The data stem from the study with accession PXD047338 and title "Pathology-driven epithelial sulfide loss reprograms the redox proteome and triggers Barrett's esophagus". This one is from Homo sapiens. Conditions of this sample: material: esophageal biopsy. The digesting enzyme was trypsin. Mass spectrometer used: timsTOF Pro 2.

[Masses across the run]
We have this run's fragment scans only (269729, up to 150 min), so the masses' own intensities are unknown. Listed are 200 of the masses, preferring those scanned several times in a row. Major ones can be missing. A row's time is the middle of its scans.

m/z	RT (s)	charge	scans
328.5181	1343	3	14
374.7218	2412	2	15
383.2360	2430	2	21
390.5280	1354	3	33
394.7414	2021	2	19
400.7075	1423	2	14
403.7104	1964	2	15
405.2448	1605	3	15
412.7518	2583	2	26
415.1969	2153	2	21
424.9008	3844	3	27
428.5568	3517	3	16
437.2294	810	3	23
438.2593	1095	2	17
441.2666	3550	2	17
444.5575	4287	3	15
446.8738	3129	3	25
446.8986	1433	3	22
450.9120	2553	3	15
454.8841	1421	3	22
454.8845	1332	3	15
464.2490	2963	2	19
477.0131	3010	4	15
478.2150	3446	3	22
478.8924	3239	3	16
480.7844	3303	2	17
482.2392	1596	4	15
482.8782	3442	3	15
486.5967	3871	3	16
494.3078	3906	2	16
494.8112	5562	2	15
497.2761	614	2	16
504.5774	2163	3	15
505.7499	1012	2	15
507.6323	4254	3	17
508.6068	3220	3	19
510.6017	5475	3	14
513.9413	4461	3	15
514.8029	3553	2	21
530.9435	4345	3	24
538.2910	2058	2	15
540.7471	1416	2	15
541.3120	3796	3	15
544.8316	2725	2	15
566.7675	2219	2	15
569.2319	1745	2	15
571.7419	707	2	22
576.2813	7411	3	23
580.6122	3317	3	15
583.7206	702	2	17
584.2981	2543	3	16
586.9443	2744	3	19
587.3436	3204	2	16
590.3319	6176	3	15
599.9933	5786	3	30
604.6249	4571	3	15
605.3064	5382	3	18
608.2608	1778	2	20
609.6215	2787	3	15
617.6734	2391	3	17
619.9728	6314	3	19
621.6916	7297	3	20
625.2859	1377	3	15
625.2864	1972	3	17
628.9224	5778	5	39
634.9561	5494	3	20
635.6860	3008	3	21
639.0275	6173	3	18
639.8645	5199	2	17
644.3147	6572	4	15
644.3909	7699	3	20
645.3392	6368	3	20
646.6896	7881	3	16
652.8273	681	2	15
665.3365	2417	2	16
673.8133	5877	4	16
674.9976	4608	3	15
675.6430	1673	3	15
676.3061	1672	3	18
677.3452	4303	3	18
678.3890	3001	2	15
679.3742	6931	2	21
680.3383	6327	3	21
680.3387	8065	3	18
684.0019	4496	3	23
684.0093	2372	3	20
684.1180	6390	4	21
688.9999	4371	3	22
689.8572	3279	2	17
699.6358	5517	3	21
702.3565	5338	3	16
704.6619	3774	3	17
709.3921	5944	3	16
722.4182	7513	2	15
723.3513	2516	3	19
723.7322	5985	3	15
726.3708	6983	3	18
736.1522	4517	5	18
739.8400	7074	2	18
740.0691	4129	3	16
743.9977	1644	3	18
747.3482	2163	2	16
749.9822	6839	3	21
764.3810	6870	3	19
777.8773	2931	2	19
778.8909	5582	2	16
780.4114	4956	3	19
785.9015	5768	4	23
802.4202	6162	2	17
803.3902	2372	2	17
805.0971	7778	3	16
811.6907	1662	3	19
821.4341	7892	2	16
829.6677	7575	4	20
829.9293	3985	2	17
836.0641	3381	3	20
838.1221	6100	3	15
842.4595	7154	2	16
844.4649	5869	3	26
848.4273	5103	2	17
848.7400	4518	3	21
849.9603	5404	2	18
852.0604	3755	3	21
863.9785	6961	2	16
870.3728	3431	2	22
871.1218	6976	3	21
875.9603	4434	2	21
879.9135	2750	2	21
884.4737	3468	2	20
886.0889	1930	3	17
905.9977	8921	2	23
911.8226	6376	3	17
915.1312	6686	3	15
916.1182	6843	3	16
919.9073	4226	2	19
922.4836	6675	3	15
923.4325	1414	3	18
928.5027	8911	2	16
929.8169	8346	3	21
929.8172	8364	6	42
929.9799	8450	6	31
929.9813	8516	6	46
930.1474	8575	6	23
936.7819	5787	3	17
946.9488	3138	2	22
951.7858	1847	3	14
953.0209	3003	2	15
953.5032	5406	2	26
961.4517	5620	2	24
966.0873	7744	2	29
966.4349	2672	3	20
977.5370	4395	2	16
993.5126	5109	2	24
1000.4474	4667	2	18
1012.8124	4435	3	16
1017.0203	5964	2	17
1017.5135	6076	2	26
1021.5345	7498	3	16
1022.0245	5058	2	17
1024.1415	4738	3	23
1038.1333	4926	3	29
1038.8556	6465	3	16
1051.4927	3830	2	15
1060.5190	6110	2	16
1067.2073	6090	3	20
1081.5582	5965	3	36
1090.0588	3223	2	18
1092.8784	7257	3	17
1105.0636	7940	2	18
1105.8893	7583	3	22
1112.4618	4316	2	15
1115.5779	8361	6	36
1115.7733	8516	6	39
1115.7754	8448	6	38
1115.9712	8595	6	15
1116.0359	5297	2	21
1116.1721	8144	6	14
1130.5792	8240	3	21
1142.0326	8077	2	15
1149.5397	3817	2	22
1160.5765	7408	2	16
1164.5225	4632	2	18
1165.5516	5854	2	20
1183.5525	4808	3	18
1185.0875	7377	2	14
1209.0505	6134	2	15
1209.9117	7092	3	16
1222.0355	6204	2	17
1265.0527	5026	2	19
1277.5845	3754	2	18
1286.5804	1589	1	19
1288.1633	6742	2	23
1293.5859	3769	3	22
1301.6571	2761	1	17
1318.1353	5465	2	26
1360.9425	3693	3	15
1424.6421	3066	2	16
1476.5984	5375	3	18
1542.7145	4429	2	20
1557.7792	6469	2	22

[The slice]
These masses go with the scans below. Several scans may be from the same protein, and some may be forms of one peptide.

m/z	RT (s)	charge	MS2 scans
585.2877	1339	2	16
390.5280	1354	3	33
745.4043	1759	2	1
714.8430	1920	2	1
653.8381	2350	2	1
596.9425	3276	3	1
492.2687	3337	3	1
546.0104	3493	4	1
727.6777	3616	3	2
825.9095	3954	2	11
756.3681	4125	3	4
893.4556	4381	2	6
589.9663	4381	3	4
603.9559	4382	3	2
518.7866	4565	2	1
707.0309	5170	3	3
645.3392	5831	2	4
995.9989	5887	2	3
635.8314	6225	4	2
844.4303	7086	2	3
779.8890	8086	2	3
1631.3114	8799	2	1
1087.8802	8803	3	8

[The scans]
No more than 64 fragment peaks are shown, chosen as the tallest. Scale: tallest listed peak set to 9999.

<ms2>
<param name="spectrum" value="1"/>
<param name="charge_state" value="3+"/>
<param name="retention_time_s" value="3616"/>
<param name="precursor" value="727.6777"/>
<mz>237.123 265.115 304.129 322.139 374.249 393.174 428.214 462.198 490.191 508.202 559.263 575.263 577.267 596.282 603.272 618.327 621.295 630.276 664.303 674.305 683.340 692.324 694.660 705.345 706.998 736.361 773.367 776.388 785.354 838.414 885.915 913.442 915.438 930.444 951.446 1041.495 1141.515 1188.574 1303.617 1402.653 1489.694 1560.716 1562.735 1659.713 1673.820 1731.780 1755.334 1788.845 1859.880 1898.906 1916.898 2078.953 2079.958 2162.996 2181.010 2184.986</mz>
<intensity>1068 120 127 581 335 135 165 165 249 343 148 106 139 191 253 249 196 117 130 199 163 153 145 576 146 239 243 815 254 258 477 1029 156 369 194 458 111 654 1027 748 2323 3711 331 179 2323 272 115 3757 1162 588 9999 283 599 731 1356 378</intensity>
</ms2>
Identified fragments: 374.25 y3 | 618.33 y5 | 705.35 y6 | 776.39 y7 | 913.44 y8 | 1041.50 y9 | 1188.57 y10 | 1303.62 y11 | 1402.65 y12 | 1489.69 y13 | 1560.72 y14 | 1673.82 y15 | 1788.85 y16 | 1859.88 y17 | 930.44 y17++ | 1916.90 y18 | 2079.96 y19 | 265.12 b2 | 322.14 b3 | 393.17 b4 | 508.20 b5 | 621.30 b6 | 692.32 b7 | 885.92 y16-H2O++ | 1898.91 y18-H2O | 304.13 b3-H2O | 490.19 b5-H2O | 603.27 b6-H2O | 674.31 b7-H2O | 237.12 a2 | 2181.01 precursor
Hits:
1) TYGADLASVDFQHASEDARK 99%
From: Leukocyte elastase inhibitor (SERPINB1, P30740)

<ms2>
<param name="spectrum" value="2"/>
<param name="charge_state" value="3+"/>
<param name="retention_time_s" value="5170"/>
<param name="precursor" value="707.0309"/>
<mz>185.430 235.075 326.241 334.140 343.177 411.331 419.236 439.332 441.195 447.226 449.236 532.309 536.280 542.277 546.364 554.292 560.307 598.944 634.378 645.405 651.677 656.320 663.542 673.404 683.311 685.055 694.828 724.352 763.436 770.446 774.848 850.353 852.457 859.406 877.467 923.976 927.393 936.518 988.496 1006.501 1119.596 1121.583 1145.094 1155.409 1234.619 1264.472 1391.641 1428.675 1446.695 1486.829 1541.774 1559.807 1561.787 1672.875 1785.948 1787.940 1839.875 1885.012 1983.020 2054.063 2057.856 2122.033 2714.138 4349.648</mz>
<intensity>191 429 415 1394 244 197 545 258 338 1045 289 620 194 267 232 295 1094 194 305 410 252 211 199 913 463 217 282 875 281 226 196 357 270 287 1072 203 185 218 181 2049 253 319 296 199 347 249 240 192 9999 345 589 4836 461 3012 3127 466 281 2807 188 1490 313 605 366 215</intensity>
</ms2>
Identified fragments: 546.36 y5 | 877.47 y8 | 1006.50 y9 | 1119.60 y10 | 1234.62 y11 | 1446.70 y13 | 1559.81 y14 | 1672.88 y15 | 1785.95 y16 | 1885.01 y17 | 235.08 b2 | 334.14 b3 | 447.23 b4 | 560.31 b5 | 673.40 b6 | 770.45 b7 | 988.50 y9-H2O | 1428.68 y13-H2O | 1541.77 y14-H2O | 419.24 a4 | 645.41 a6 | 441.20 int. LPDD
Hits:
1) SM(+15.99)VILLPDDIEDESTGLKK 99%
From: Leukocyte elastase inhibitor (SERPINB1, P30740)

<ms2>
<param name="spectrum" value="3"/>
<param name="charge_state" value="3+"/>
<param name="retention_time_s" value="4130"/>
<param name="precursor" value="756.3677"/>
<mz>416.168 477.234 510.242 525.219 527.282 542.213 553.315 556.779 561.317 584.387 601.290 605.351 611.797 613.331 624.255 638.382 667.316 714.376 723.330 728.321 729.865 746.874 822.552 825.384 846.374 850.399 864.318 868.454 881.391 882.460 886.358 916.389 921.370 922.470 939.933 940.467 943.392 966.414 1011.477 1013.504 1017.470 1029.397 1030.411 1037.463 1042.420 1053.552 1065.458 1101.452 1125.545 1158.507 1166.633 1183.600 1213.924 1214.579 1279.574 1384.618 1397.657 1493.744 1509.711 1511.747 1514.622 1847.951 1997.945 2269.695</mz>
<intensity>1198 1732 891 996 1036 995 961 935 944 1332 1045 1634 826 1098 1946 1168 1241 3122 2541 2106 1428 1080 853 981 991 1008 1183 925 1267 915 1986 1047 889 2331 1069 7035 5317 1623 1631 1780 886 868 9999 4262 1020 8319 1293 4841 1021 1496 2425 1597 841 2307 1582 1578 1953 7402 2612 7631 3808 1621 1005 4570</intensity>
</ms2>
Identified fragments: 723.33 y6 | 886.36 y7 | 1030.41 y9 | 1101.45 y10 | 601.29 b6 | 714.38 b7 | 940.47 b9 | 1053.55 b10 | 527.28 b10++ | 1166.63 b11 | 966.41 y9-CH4SO | 825.38 y15-NH3++
Hits:
1) GQTEGKIPELLASGM(+31.99)VDNM(+15.99)TK 90%
From: Leukocyte elastase inhibitor (SERPINB1, P30740)

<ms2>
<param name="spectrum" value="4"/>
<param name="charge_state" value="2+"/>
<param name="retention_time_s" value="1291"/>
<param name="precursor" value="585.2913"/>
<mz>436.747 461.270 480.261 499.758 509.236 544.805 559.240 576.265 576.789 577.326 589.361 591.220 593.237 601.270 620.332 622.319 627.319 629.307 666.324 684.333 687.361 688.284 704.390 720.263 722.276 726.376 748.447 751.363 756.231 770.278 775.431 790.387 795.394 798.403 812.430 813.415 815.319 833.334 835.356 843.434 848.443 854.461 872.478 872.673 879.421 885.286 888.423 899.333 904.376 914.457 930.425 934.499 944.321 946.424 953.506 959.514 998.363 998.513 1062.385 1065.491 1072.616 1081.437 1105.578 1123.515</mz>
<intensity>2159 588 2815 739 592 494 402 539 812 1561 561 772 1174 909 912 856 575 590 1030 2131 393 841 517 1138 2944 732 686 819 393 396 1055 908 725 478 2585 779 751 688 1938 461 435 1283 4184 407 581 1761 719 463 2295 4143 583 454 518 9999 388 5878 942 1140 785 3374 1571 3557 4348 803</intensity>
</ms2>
Identified fragments: 684.33 y5 | 812.43 y6 | 998.51 y7 | 499.76 y7++ | 601.27 b5 | 666.32 y5-H2O
Hits:
1) GNWKDKFM(+15.99)K 90%
From: Leukocyte elastase inhibitor (SERPINB1, P30740)

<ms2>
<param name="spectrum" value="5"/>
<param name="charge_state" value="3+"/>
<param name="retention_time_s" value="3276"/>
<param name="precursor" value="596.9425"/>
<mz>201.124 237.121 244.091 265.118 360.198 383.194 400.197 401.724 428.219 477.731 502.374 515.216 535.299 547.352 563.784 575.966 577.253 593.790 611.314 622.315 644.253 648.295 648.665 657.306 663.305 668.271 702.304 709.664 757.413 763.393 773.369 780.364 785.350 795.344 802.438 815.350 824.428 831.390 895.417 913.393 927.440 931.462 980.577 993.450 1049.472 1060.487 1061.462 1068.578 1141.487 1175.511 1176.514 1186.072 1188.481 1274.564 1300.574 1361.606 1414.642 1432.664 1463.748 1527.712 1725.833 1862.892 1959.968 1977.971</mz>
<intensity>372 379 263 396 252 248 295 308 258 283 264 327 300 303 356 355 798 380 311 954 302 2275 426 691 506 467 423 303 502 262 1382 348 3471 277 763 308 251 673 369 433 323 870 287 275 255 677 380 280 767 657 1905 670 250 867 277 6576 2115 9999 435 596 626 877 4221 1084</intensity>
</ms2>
Identified fragments: 577.25 y5 | 648.30 y6 | 785.35 y7 | 1060.49 y9 | 1175.51 y10 | 1274.56 y11 | 1361.61 y12 | 1432.66 y13 | 773.37 y14++ | 244.09 b3 | 428.22 b5 | 895.42 y8-H2O | 1414.64 y13-H2O | 1527.71 y14-H2O
Hits:
1) GADLASVDFQHASEDAR 99%
From: Leukocyte elastase inhibitor (SERPINB1, P30740)

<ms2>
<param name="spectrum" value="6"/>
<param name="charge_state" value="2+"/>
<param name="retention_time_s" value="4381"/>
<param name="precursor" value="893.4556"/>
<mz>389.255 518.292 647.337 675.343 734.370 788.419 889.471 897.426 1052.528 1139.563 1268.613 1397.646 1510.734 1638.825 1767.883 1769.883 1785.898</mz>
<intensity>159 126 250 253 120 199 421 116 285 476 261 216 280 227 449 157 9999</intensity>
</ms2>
Identified fragments: 675.34 y6 | 788.42 y7 | 889.47 y8 | 1052.53 y9 | 1139.56 y10 | 1268.61 y11 | 1397.65 y12 | 1510.73 y13 | 1638.83 y14 | 389.26 b3 | 518.29 b4 | 647.34 b5 | 734.37 b6 | 897.43 b7 | 1785.90 precursor
Hits:
1) FKLEESYTLNSDLAR 99%
From: Leukocyte elastase inhibitor (SERPINB1, P30740)

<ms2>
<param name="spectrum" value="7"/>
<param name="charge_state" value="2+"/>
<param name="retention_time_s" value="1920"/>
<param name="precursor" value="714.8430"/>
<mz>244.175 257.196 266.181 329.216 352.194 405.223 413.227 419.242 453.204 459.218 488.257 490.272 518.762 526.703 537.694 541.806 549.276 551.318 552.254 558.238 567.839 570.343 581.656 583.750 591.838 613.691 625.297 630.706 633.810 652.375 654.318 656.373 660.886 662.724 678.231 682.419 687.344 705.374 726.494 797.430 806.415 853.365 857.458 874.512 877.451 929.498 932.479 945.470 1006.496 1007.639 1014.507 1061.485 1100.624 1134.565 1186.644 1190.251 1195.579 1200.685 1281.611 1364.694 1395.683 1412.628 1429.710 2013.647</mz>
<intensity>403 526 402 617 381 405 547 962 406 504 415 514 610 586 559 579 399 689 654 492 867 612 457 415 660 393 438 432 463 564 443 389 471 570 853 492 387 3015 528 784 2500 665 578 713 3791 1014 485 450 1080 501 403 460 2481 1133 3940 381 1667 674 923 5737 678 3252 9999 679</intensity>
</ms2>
Identified fragments: 419.24 y3 | 490.27 y4 | 705.37 y6 | 806.42 y7 | 877.45 y8 | 1006.50 y9 | 1281.61 y11 | 552.25 b4 | 687.34 y6-H2O
Hits:
1) FM(+15.99)KEATTNAPFR 99%
From: Leukocyte elastase inhibitor (SERPINB1, P30740)

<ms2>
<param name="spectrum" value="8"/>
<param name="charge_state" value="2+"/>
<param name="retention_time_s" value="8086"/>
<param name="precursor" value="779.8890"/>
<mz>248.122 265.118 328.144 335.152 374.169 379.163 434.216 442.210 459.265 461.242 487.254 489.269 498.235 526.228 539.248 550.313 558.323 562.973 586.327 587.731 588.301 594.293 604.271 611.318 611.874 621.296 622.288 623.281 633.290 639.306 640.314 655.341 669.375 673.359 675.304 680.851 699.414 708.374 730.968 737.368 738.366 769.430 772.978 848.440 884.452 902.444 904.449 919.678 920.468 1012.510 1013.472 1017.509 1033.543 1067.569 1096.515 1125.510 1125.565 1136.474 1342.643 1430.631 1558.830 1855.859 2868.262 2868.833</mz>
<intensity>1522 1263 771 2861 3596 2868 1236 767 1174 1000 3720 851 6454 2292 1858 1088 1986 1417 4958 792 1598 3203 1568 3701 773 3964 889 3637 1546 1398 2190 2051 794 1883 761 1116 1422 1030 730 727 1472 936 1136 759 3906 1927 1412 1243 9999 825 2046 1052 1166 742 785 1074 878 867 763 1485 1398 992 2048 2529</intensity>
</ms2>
Identified fragments: 248.12 y2 | 335.15 y3 | 434.22 y4 | 920.47 y8 | 1033.54 y9 | 265.12 b2 | 379.16 b3 | 526.23 b4 | 639.31 b5 | 1125.57 b9 | 902.44 y8-H2O | 621.30 b5-H2O | 622.29 b5-NH3 | 498.24 a4 | 611.32 a5 | 374.17 int. PEF | 487.25 int. FLPE | 489.27 int. EFLV
Hits:
1) TYNFLPEFLVSTQ 99%
From: Leukocyte elastase inhibitor (SERPINB1, P30740)

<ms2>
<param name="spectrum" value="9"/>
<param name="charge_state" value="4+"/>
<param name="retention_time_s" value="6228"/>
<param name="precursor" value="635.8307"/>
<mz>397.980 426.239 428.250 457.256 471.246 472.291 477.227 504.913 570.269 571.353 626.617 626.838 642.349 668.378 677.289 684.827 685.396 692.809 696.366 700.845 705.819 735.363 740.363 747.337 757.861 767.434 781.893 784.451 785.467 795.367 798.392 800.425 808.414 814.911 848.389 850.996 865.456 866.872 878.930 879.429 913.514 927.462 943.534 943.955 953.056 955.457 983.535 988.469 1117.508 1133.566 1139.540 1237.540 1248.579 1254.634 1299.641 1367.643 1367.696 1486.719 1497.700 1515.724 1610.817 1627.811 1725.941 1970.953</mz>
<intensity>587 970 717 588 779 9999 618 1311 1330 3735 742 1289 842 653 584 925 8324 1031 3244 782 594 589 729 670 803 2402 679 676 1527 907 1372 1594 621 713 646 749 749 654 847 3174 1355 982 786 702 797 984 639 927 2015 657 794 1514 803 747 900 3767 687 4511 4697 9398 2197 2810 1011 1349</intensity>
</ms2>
Identified fragments: 472.29 y4 | 571.35 y5 | 685.40 y6 | 913.51 y8 | 457.26 y8++ | 570.27 b4 | 1139.54 b9 | 1367.64 b11 | 757.86 b12++ | 1627.81 b13 | 878.93 b14++ | 668.38 y6-NH3 | 767.43 y7-NH3 | 879.43 b7-NH3 | 1497.70 b12-NH3
Hits:
1) LHEW(+3.99)TKPENLDFIEVNVSLPR 35%
2) anything else 65%
From: Leukocyte elastase inhibitor (SERPINB1, P30740), if the peptide is right

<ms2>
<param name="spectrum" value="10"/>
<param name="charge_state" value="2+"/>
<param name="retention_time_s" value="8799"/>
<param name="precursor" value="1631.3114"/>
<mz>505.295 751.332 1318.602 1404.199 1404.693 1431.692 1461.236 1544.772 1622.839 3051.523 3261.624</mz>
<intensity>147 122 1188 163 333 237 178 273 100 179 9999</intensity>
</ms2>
Identified fragments: 505.30 y5 | 1318.60 y12 | 1431.69 y13 | 1544.77 y14 | 1404.20 y25++ | 3051.52 b28-CH4SO | 1622.84 precursor-NH3++ | 3261.62 precursor | 1404.69 y25++ isotope
Hits:
1) VLELPYQGEELSM(+15.99)VILLPDDIEDESTGLK 60%
2) anything else 40%
From: Leukocyte elastase inhibitor (SERPINB1, P30740), if the peptide is right

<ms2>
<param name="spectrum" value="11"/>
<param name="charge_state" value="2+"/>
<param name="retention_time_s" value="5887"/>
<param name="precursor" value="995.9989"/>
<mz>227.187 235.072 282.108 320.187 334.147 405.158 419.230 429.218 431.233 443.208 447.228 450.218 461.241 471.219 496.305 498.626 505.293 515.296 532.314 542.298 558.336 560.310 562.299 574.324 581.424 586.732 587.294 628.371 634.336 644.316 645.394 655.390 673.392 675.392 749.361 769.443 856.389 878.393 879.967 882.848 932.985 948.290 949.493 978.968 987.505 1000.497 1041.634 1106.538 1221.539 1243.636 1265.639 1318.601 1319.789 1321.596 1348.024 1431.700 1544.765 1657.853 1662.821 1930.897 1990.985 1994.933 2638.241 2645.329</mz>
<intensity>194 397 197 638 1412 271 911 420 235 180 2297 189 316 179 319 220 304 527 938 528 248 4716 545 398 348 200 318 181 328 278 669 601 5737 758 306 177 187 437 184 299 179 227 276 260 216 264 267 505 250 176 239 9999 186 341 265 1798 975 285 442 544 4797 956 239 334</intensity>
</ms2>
Relative to scan 2, the neutral mass is about 128.09 Da lighter. Recurring here: scan 2's b2, b3, b4, b5 and b6. Moved by the same mass: scan 2's y9 to 878.39 (y8 here), y11 to 1106.54 (y10 here), y13 to 1318.60 (y12 here), y14 to 1431.70 (y13 here), y15 to 1544.77 (y14 here).
Identified fragments: 505.29 y5 | 634.34 y6 | 749.36 y7 | 878.39 y8 | 1106.54 y10 | 1221.54 y11 | 1318.60 y12 | 1431.70 y13 | 1544.77 y14 | 1657.85 y15 | 235.07 b2 | 334.15 b3 | 447.23 b4 | 560.31 b5 | 673.39 b6 | 1000.50 b9 | 429.22 b4-H2O | 542.30 b5-H2O | 655.39 b6-H2O | 419.23 a4 | 532.31 a5 | 645.39 a6 | 1990.99 precursor
Hits:
1) SM(+15.99)VILLPDDIEDESTGLK 99%
From: Leukocyte elastase inhibitor (SERPINB1, P30740)

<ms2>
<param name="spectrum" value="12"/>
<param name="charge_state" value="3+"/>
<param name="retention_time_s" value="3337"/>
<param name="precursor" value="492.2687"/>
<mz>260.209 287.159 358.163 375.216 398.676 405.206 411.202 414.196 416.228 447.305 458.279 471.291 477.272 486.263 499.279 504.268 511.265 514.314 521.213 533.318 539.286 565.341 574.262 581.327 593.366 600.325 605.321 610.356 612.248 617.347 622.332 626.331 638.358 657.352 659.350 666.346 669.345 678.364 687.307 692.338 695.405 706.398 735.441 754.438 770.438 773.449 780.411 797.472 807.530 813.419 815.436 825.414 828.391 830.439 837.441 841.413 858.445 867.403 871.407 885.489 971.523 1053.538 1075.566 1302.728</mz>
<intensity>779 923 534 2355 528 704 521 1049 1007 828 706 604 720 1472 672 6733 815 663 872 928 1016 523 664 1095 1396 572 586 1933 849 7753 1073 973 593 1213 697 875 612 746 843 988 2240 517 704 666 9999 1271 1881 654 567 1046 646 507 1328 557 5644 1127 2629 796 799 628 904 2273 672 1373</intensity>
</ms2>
Identified fragments: 375.22 y3 | 504.27 y4 | 617.35 y5 | 780.41 y6 | 837.44 y7 | 638.36 b5 | 858.45 b7 | 971.52 b8 | 486.26 b8++ | 600.33 y5-NH3 | 1053.54 y9-H2O | 458.28 b4-NH3 | 678.36 b6-NH3 | 841.41 b7-NH3 | 477.27 b8-H2O++
Hits:
1) KKFAYGYIEDLK 90%
From: Leukocyte elastase inhibitor (SERPINB1, P30740)

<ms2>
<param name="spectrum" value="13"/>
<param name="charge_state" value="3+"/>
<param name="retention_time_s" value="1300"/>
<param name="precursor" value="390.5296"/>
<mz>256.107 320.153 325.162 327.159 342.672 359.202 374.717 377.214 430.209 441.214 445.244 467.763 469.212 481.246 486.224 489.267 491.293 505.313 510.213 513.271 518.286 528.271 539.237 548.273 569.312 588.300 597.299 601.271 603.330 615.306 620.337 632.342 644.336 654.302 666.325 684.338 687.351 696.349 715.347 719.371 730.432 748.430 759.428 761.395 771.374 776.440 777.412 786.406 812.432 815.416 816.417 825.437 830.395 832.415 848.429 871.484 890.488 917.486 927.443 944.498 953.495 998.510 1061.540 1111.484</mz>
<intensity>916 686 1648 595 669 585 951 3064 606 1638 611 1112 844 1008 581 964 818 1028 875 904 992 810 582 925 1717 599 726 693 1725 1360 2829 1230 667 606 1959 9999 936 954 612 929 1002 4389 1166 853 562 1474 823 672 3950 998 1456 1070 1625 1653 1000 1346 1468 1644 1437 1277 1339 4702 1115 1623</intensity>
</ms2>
The same neutral mass as scan 4, at another charge and at about the same time. Shared peaks include that scan's b5, y5, y6 and y7.
Identified fragments: 441.21 y3 | 569.31 y4 | 684.34 y5 | 342.67 y5++ | 812.43 y6 | 998.51 y7 | 601.27 b5 | 505.31 y4-CH4SO | 620.34 y5-CH4SO | 666.33 y5-H2O | 748.43 y6-CH4SO | 430.21 b7-NH3++
Hits:
1) GNWKDKFM(+15.99)K 99%
From: Leukocyte elastase inhibitor (SERPINB1, P30740)

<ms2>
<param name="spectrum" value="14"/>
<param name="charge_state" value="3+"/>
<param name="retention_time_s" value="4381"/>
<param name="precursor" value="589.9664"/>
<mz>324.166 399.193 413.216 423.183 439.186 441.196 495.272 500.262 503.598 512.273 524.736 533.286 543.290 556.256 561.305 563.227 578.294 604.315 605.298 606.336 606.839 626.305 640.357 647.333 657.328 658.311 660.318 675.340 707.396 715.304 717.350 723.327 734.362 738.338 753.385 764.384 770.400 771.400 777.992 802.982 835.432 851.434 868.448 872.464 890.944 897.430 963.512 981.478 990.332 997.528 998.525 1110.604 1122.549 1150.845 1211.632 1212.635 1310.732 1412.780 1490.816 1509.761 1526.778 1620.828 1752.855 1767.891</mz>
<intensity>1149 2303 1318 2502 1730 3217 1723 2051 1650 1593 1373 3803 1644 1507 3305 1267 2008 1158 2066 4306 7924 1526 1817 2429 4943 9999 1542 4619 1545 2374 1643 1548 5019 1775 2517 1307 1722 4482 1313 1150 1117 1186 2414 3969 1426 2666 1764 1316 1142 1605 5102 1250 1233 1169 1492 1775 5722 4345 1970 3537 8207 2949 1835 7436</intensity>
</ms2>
Identified fragments: no ion series assigned
Hits: not identified

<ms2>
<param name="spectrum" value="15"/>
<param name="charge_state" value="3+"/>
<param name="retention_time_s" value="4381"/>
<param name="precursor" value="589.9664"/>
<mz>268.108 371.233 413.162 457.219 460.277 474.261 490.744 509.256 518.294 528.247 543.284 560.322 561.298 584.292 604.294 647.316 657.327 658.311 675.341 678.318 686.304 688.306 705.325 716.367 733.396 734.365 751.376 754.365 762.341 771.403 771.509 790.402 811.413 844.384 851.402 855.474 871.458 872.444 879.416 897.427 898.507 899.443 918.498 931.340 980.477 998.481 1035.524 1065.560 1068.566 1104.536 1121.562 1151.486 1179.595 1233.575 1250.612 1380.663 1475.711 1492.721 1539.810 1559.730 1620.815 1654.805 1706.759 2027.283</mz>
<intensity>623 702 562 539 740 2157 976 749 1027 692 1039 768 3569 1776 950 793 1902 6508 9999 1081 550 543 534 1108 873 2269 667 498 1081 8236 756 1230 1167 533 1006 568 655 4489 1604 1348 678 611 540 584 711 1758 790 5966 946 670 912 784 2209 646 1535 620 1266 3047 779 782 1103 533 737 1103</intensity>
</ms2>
Compared with scan 6, this peptide measures about 18.02 Da lighter. Recurring here: that scan's b4, b6, b7 and y6. Moved by the same mass: scan 6's y8 to 871.46, y10 to 1121.56, y11 to 1250.61, y13 to 1492.72, y14 to 1620.82.
Identified fragments: 474.26 y4 | 561.30 y5 | 675.34 y6 | 871.46 y8 | 1121.56 y10 | 1250.61 y11 | 1492.72 y13 | 1620.82 y14 | 518.29 b4 | 734.37 b6 | 897.43 b7 | 980.48 b8 | 490.74 b8++ | 604.29 b10++ | 705.33 b12++ | 543.28 y5-H2O | 657.33 y6-H2O | 658.31 y6-NH3 | 771.40 y7-NH3 | 509.26 y9-NH3++ | 1104.54 y10-NH3 | 1233.58 y11-NH3 | 1475.71 y13-NH3 | 716.37 b6-H2O | 879.42 b7-H2O | 584.29 precursor-NH3+++
Hits:
1) FKLEESYT(-18.01)LNSDLAR 75%
2) anything else 25%
From: Leukocyte elastase inhibitor (SERPINB1, P30740), if the peptide is right

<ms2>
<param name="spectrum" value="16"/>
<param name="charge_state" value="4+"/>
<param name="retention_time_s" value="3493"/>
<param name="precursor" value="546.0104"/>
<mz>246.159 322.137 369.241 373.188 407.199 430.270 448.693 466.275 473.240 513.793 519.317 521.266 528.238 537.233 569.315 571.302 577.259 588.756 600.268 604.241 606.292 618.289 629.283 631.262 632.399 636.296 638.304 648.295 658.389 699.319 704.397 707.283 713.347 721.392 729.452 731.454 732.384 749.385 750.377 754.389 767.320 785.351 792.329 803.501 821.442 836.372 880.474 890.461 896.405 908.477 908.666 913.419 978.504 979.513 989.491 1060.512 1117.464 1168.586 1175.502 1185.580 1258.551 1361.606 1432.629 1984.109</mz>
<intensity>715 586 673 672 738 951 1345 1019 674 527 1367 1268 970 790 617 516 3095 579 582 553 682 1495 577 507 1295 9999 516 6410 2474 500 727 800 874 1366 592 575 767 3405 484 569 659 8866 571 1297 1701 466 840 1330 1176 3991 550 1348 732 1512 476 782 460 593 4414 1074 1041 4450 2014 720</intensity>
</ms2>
Against scan 5, the neutral mass is about 392.21 Da heavier. Recurring here: that scan's y5, y6, y7, y10 and y12. Moved by the same mass: scan 5's b3 to 636.30 (b6 here).
Identified fragments: 246.16 y2 | 577.26 y5 | 648.30 y6 | 785.35 y7 | 913.42 y8 | 1175.50 y10 | 1361.61 y12 | 1432.63 y13 | 521.27 b5 | 636.30 b6 | 749.39 b7 | 631.26 y6-NH3 | 448.69 y8-NH3++ | 629.28 y11-NH3++ | 618.29 b6-H2O | 989.49 b10-NH3 | 721.39 a7 | 322.14 int. TYG
Hits:
1) KTYGADLASVDFQHASEDAR 99%
From: Leukocyte elastase inhibitor (SERPINB1, P30740)

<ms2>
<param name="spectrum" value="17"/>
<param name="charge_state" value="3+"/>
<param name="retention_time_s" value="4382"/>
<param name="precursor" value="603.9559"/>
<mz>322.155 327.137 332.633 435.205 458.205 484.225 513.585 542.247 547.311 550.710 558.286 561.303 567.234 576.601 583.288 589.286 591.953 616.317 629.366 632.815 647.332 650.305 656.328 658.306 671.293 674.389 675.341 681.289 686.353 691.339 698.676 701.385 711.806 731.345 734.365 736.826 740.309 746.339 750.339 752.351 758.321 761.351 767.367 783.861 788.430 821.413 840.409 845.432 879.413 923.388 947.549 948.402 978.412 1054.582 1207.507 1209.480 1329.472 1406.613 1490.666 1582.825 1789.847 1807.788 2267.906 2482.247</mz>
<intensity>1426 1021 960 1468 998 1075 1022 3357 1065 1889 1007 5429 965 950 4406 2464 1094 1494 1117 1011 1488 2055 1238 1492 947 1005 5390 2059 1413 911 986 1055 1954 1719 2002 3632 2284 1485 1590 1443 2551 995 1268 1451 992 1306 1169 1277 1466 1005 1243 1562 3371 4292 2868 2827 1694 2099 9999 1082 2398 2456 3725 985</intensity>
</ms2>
Identified fragments: 561.30 y5 | 675.34 y6 | 788.43 y7 | 542.25 b4 | 671.29 b5 | 758.32 b6 | 658.31 y6-NH3 | 740.31 b6-H2O
Hits:
1) FKLEESYTLNSDLAR and an aluminium ion in place of three protons (+23.958 Da), position not fixed by the fragments 40%
2) anything else 60%
From: Leukocyte elastase inhibitor (SERPINB1, P30740), if the peptide is right

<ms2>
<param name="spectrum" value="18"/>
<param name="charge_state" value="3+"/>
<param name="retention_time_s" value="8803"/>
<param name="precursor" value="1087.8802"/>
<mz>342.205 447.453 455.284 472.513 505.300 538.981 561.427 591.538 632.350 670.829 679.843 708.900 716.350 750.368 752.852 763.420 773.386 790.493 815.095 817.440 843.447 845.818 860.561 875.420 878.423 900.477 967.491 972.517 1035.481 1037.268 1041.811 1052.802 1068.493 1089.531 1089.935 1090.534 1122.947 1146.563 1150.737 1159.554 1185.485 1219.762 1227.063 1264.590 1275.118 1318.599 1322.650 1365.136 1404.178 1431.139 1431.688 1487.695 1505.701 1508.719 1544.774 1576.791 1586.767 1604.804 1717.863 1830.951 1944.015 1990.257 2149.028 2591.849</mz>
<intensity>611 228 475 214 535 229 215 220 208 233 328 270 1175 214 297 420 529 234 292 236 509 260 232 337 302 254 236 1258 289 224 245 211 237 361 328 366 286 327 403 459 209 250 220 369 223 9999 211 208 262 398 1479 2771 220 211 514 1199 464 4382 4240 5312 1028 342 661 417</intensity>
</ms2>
Relative to scan 11, the neutral mass is about 1270.64 Da heavier. Shared peaks include that scan's y5, y12, y13 and y14. Moved by the same mass: scan 11's b2 to 1505.70 (b13 here), b3 to 1604.80 (b14 here), b4 to 1717.86 (b15 here), b5 to 1830.95 (b16 here), b6 to 1944.02 (b17 here).
Identified fragments: 505.30 y5 | 878.42 y8 | 1318.60 y12 | 1431.69 y13 | 716.35 y13++ | 1544.77 y14 | 1404.18 y25++ | 342.21 b3 | 455.28 b4 | 843.45 b7 | 900.48 b8 | 1505.70 b13 | 1604.80 b14 | 1717.86 b15 | 1830.95 b16 | 1944.02 b17 | 1487.70 b13-H2O | 1586.77 b14-H2O | 1576.79 a14
Hits:
1) VLELPYQGEELSM(+15.99)VILLPDDIEDESTGLK 90%
From: Leukocyte elastase inhibitor (SERPINB1, P30740)

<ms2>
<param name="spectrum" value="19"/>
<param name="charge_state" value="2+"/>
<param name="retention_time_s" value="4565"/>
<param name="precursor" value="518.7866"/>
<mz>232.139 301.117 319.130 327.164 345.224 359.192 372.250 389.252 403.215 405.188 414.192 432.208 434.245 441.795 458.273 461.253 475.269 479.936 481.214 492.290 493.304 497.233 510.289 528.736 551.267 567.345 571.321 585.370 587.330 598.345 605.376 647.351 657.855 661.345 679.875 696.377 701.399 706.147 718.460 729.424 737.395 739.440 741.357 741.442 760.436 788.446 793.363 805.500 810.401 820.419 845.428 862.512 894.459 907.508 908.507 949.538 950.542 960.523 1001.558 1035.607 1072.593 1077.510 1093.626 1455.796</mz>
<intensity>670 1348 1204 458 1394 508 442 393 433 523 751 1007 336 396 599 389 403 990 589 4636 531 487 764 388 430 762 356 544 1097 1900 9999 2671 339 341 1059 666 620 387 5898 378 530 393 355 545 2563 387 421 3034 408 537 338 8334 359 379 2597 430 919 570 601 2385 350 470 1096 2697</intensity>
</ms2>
Identified fragments: 232.14 y2 | 345.22 y3 | 492.29 y4 | 605.38 y5 | 718.46 y6 | 805.50 y7 | 862.51 y8 | 949.54 y9 | 475.27 y9++ | 319.13 b4 | 432.21 b5 | 301.12 b4-H2O | 414.19 b5-H2O | 510.29 precursor-NH3++
Hits:
1) SSGSILFLGR 99%
From: Leukocyte elastase inhibitor (SERPINB1, P30740)

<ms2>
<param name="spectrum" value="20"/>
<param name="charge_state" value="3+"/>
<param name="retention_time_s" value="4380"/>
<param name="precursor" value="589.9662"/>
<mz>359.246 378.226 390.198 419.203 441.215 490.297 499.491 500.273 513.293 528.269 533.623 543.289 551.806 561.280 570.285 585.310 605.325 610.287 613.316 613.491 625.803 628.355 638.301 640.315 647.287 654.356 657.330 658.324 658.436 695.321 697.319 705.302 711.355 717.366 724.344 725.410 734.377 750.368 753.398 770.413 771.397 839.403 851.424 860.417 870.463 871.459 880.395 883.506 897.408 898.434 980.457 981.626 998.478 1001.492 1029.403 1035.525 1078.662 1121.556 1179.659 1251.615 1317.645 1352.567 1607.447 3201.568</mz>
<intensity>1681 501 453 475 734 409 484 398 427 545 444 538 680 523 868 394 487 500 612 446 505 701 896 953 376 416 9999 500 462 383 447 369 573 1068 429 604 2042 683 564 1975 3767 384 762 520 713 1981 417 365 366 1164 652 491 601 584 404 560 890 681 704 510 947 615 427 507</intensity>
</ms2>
Compared with scan 6, the neutral mass is about 18.02 Da lighter. Recurring here: scan 6's b6. Moved by the same mass: that scan's y6 to 657.33, y7 to 770.41, y8 to 871.46, y10 to 1121.56.
Identified fragments: 359.25 y3 | 543.29 y5 | 657.33 y6 | 770.41 y7 | 871.46 y8 | 1121.56 y10 | 561.28 y10++ | 625.80 y11++ | 734.38 b6 | 998.48 b8 | 613.32 b10++ | 640.32 y6-NH3 | 753.40 y7-NH3 | 880.40 b7-NH3 | 980.46 b8-H2O | 500.27 int. KLEE
Hits:
1) FKLEESYTLNSD(-18.01)LAR 55%
2) FKLEESYTLNS(-18.01)DLAR 35%
From: Leukocyte elastase inhibitor (SERPINB1, P30740)

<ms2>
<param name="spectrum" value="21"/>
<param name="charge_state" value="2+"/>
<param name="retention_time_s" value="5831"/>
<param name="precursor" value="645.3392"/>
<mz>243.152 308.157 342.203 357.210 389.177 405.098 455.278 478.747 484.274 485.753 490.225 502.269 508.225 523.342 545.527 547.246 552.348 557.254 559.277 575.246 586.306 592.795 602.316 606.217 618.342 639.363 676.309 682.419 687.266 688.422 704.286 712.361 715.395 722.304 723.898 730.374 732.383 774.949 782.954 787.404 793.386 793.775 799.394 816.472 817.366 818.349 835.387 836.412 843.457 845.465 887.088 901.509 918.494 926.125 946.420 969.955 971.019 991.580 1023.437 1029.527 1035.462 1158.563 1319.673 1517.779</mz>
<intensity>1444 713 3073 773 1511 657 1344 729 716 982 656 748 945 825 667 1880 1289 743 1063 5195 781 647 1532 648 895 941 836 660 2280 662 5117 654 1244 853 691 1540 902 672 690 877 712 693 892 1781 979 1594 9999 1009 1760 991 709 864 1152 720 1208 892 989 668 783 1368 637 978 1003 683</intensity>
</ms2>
Against scan 18, this peptide measures about 1971.95 Da lighter. Shared peaks include scan 18's b3, b4 and b7.
Identified fragments: 835.39 y7 | 342.20 b3 | 455.28 b4 | 552.35 b5 | 715.40 b6 | 843.46 b7 | 1029.53 b9 | 1158.56 b10 | 557.25 y5-H2O | 817.37 y7-H2O | 818.35 y7-NH3 | 502.27 int. LPYQ | 575.25 int. PYQGE | 704.29 int. PYQGEE
Hits:
1) VLELPYQGEEL 99%
From: Leukocyte elastase inhibitor (SERPINB1, P30740)

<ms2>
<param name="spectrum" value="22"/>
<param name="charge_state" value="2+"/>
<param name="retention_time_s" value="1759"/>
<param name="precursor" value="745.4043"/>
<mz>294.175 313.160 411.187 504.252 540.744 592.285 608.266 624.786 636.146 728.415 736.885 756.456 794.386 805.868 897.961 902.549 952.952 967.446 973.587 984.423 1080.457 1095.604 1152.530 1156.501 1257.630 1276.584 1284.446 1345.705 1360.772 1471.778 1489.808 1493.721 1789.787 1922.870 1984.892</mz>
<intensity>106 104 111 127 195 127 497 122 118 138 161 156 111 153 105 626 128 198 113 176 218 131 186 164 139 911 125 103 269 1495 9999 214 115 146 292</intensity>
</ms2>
Identified fragments: 902.55 y7 | 973.59 y8 | 1360.77 y12 | 736.89 precursor-NH3++ | 1489.81 precursor
Hits:
1) EATTNAPFRLNKK 90%
From: Leukocyte elastase inhibitor (SERPINB1, P30740)

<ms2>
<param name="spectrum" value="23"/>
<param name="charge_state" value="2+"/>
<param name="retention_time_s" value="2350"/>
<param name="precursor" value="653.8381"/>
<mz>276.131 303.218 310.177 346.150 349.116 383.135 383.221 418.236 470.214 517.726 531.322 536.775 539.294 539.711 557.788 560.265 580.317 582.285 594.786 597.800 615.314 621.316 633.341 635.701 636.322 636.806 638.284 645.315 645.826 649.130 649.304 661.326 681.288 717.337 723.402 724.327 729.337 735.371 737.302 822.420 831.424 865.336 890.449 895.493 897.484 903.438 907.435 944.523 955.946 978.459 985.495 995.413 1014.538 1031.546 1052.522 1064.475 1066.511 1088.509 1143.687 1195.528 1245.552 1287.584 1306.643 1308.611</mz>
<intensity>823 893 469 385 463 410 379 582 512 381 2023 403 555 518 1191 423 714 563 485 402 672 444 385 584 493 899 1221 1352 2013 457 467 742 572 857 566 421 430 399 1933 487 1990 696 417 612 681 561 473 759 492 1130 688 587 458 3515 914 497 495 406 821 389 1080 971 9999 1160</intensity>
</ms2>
Identified fragments: 303.22 y2 | 418.24 y3 | 531.32 y4 | 831.42 y7 | 944.52 y8 | 1031.55 y9 | 580.32 y10++ | 276.13 b2 | 661.33 b6 | 1014.54 y9-NH3 | 557.79 b10-H2O++ | 645.32 precursor-NH3++
Hits:
1) FQSLNADIN(+0.98)KR 95%
From: Leukocyte elastase inhibitor (SERPINB1, P30740)

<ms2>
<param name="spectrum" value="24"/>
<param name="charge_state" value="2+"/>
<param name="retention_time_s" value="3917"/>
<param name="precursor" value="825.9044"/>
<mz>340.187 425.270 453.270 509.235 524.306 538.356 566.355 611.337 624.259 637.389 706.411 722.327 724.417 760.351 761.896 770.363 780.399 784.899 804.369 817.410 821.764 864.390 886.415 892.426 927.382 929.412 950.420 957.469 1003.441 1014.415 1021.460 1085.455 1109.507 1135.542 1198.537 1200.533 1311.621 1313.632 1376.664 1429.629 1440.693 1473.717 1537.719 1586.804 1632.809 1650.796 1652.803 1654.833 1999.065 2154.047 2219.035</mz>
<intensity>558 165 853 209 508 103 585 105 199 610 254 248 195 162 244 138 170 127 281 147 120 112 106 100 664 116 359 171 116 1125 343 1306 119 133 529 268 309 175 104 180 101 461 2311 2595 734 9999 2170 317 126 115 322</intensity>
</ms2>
Identified fragments: 509.24 y4 | 624.26 y5 | 927.38 y8 | 1014.42 y9 | 1085.46 y10 | 1198.54 y11 | 1311.62 y12 | 1537.72 y14 | 340.19 b3 | 453.27 b4 | 566.36 b5 | 637.39 b6 | 724.42 b7 | 950.42 y9-CH4SO | 1021.46 y10-CH4SO | 1376.66 y13-CH4SO | 1473.72 y14-CH4SO | 760.35 y14-H2O++ | 706.41 b7-H2O | 1440.69 b14-CH4SO | 538.36 a5 | 1650.80 precursor | 524.31 int. PELLA | 611.34 int. PELLAS
Hits:
1) IPELLASGM(+15.99)VDNM(+15.99)TK 99%
From: Leukocyte elastase inhibitor (SERPINB1, P30740)

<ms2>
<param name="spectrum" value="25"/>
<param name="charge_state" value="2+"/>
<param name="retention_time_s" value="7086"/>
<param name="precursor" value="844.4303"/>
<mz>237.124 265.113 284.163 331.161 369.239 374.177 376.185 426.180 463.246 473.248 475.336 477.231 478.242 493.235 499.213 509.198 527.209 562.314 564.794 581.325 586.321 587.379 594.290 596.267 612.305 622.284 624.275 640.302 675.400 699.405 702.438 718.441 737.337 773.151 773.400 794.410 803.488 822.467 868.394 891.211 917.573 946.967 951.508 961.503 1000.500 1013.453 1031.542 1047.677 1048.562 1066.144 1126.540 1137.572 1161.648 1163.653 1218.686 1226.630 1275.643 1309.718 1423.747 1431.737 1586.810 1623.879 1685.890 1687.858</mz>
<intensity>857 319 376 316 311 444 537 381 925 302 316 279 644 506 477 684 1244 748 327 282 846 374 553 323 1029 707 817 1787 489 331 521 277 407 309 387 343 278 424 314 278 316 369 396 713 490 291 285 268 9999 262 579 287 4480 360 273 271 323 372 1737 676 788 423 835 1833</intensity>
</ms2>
Identified fragments: 463.25 y4 | 562.31 y5 | 675.40 y6 | 822.47 y7 | 951.51 y8 | 1048.56 y9 | 1161.65 y10 | 581.33 y10++ | 1423.75 y12 | 1586.81 y13 | 265.11 b2 | 527.21 b4 | 640.30 b5 | 737.34 b6 | 1013.45 b8 | 1126.54 b9 | 1031.54 y9-NH3 | 509.20 b4-H2O | 622.28 b5-H2O | 237.12 a2 | 499.21 a4 | 376.19 int. N(+0.98)FL | 586.32 int. PEFLV
Hits:
1) TYN(+0.98)FLPEFLVSTQK 98%
From: Leukocyte elastase inhibitor (SERPINB1, P30740)

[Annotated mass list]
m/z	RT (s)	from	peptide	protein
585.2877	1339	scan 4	GNWKDKFM(+15.99)K	SERPINB1
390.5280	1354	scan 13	GNWKDKFM(+15.99)K	SERPINB1
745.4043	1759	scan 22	EATTNAPFRLNKK	SERPINB1
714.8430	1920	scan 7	FM(+15.99)KEATTNAPFR	SERPINB1
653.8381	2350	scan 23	FQSLNADIN(+0.98)KR	SERPINB1
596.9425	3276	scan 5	GADLASVDFQHASEDAR	SERPINB1
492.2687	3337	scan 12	KKFAYGYIEDLK	SERPINB1
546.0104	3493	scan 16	KTYGADLASVDFQHASEDAR	SERPINB1
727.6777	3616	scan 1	TYGADLASVDFQHASEDARK	SERPINB1
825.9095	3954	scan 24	IPELLASGM(+15.99)VDNM(+15.99)TK	SERPINB1
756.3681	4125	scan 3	GQTEGKIPELLASGM(+31.99)VDNM(+15.99)TK	SERPINB1
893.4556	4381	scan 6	FKLEESYTLNSDLAR	SERPINB1
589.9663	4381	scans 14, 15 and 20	FKLEESYT(-18.01)LNSDLAR (uncertain)	SERPINB1, if the peptide is right
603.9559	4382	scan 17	FKLEESYTLNSDLAR + an aluminium ion in place of three protons (+23.958 Da) (site open) (only a guess)	SERPINB1, if the peptide is right
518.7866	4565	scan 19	SSGSILFLGR	SERPINB1
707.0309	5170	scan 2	SM(+15.99)VILLPDDIEDESTGLKK	SERPINB1
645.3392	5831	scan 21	VLELPYQGEEL	SERPINB1
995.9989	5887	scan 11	SM(+15.99)VILLPDDIEDESTGLK	SERPINB1
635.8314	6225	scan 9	LHEW(+3.99)TKPENLDFIEVNVSLPR (only a guess)	SERPINB1, if the peptide is right
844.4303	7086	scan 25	TYN(+0.98)FLPEFLVSTQK	SERPINB1
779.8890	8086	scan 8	TYNFLPEFLVSTQ	SERPINB1
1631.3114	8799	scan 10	VLELPYQGEELSM(+15.99)VILLPDDIEDESTGLK (uncertain)	SERPINB1, if the peptide is right
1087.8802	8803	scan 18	VLELPYQGEELSM(+15.99)VILLPDDIEDESTGLK	SERPINB1

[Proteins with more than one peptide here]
- Scans 1, 2, 3, 4, 5, 6, 7, 8, 11, 12, 13, 16, 18, 19, 20, 21, 22, 23, 24 and 25: 18 peptides of Leukocyte elastase inhibitor (SERPINB1, P30740). These scans cover residues 70-80, 97-130, 138-158, 169-190, 202-213, 216-245, 276-290 and 366-375 of its 379 residues. Scans 9, 10, 15 and 17 may belong here too.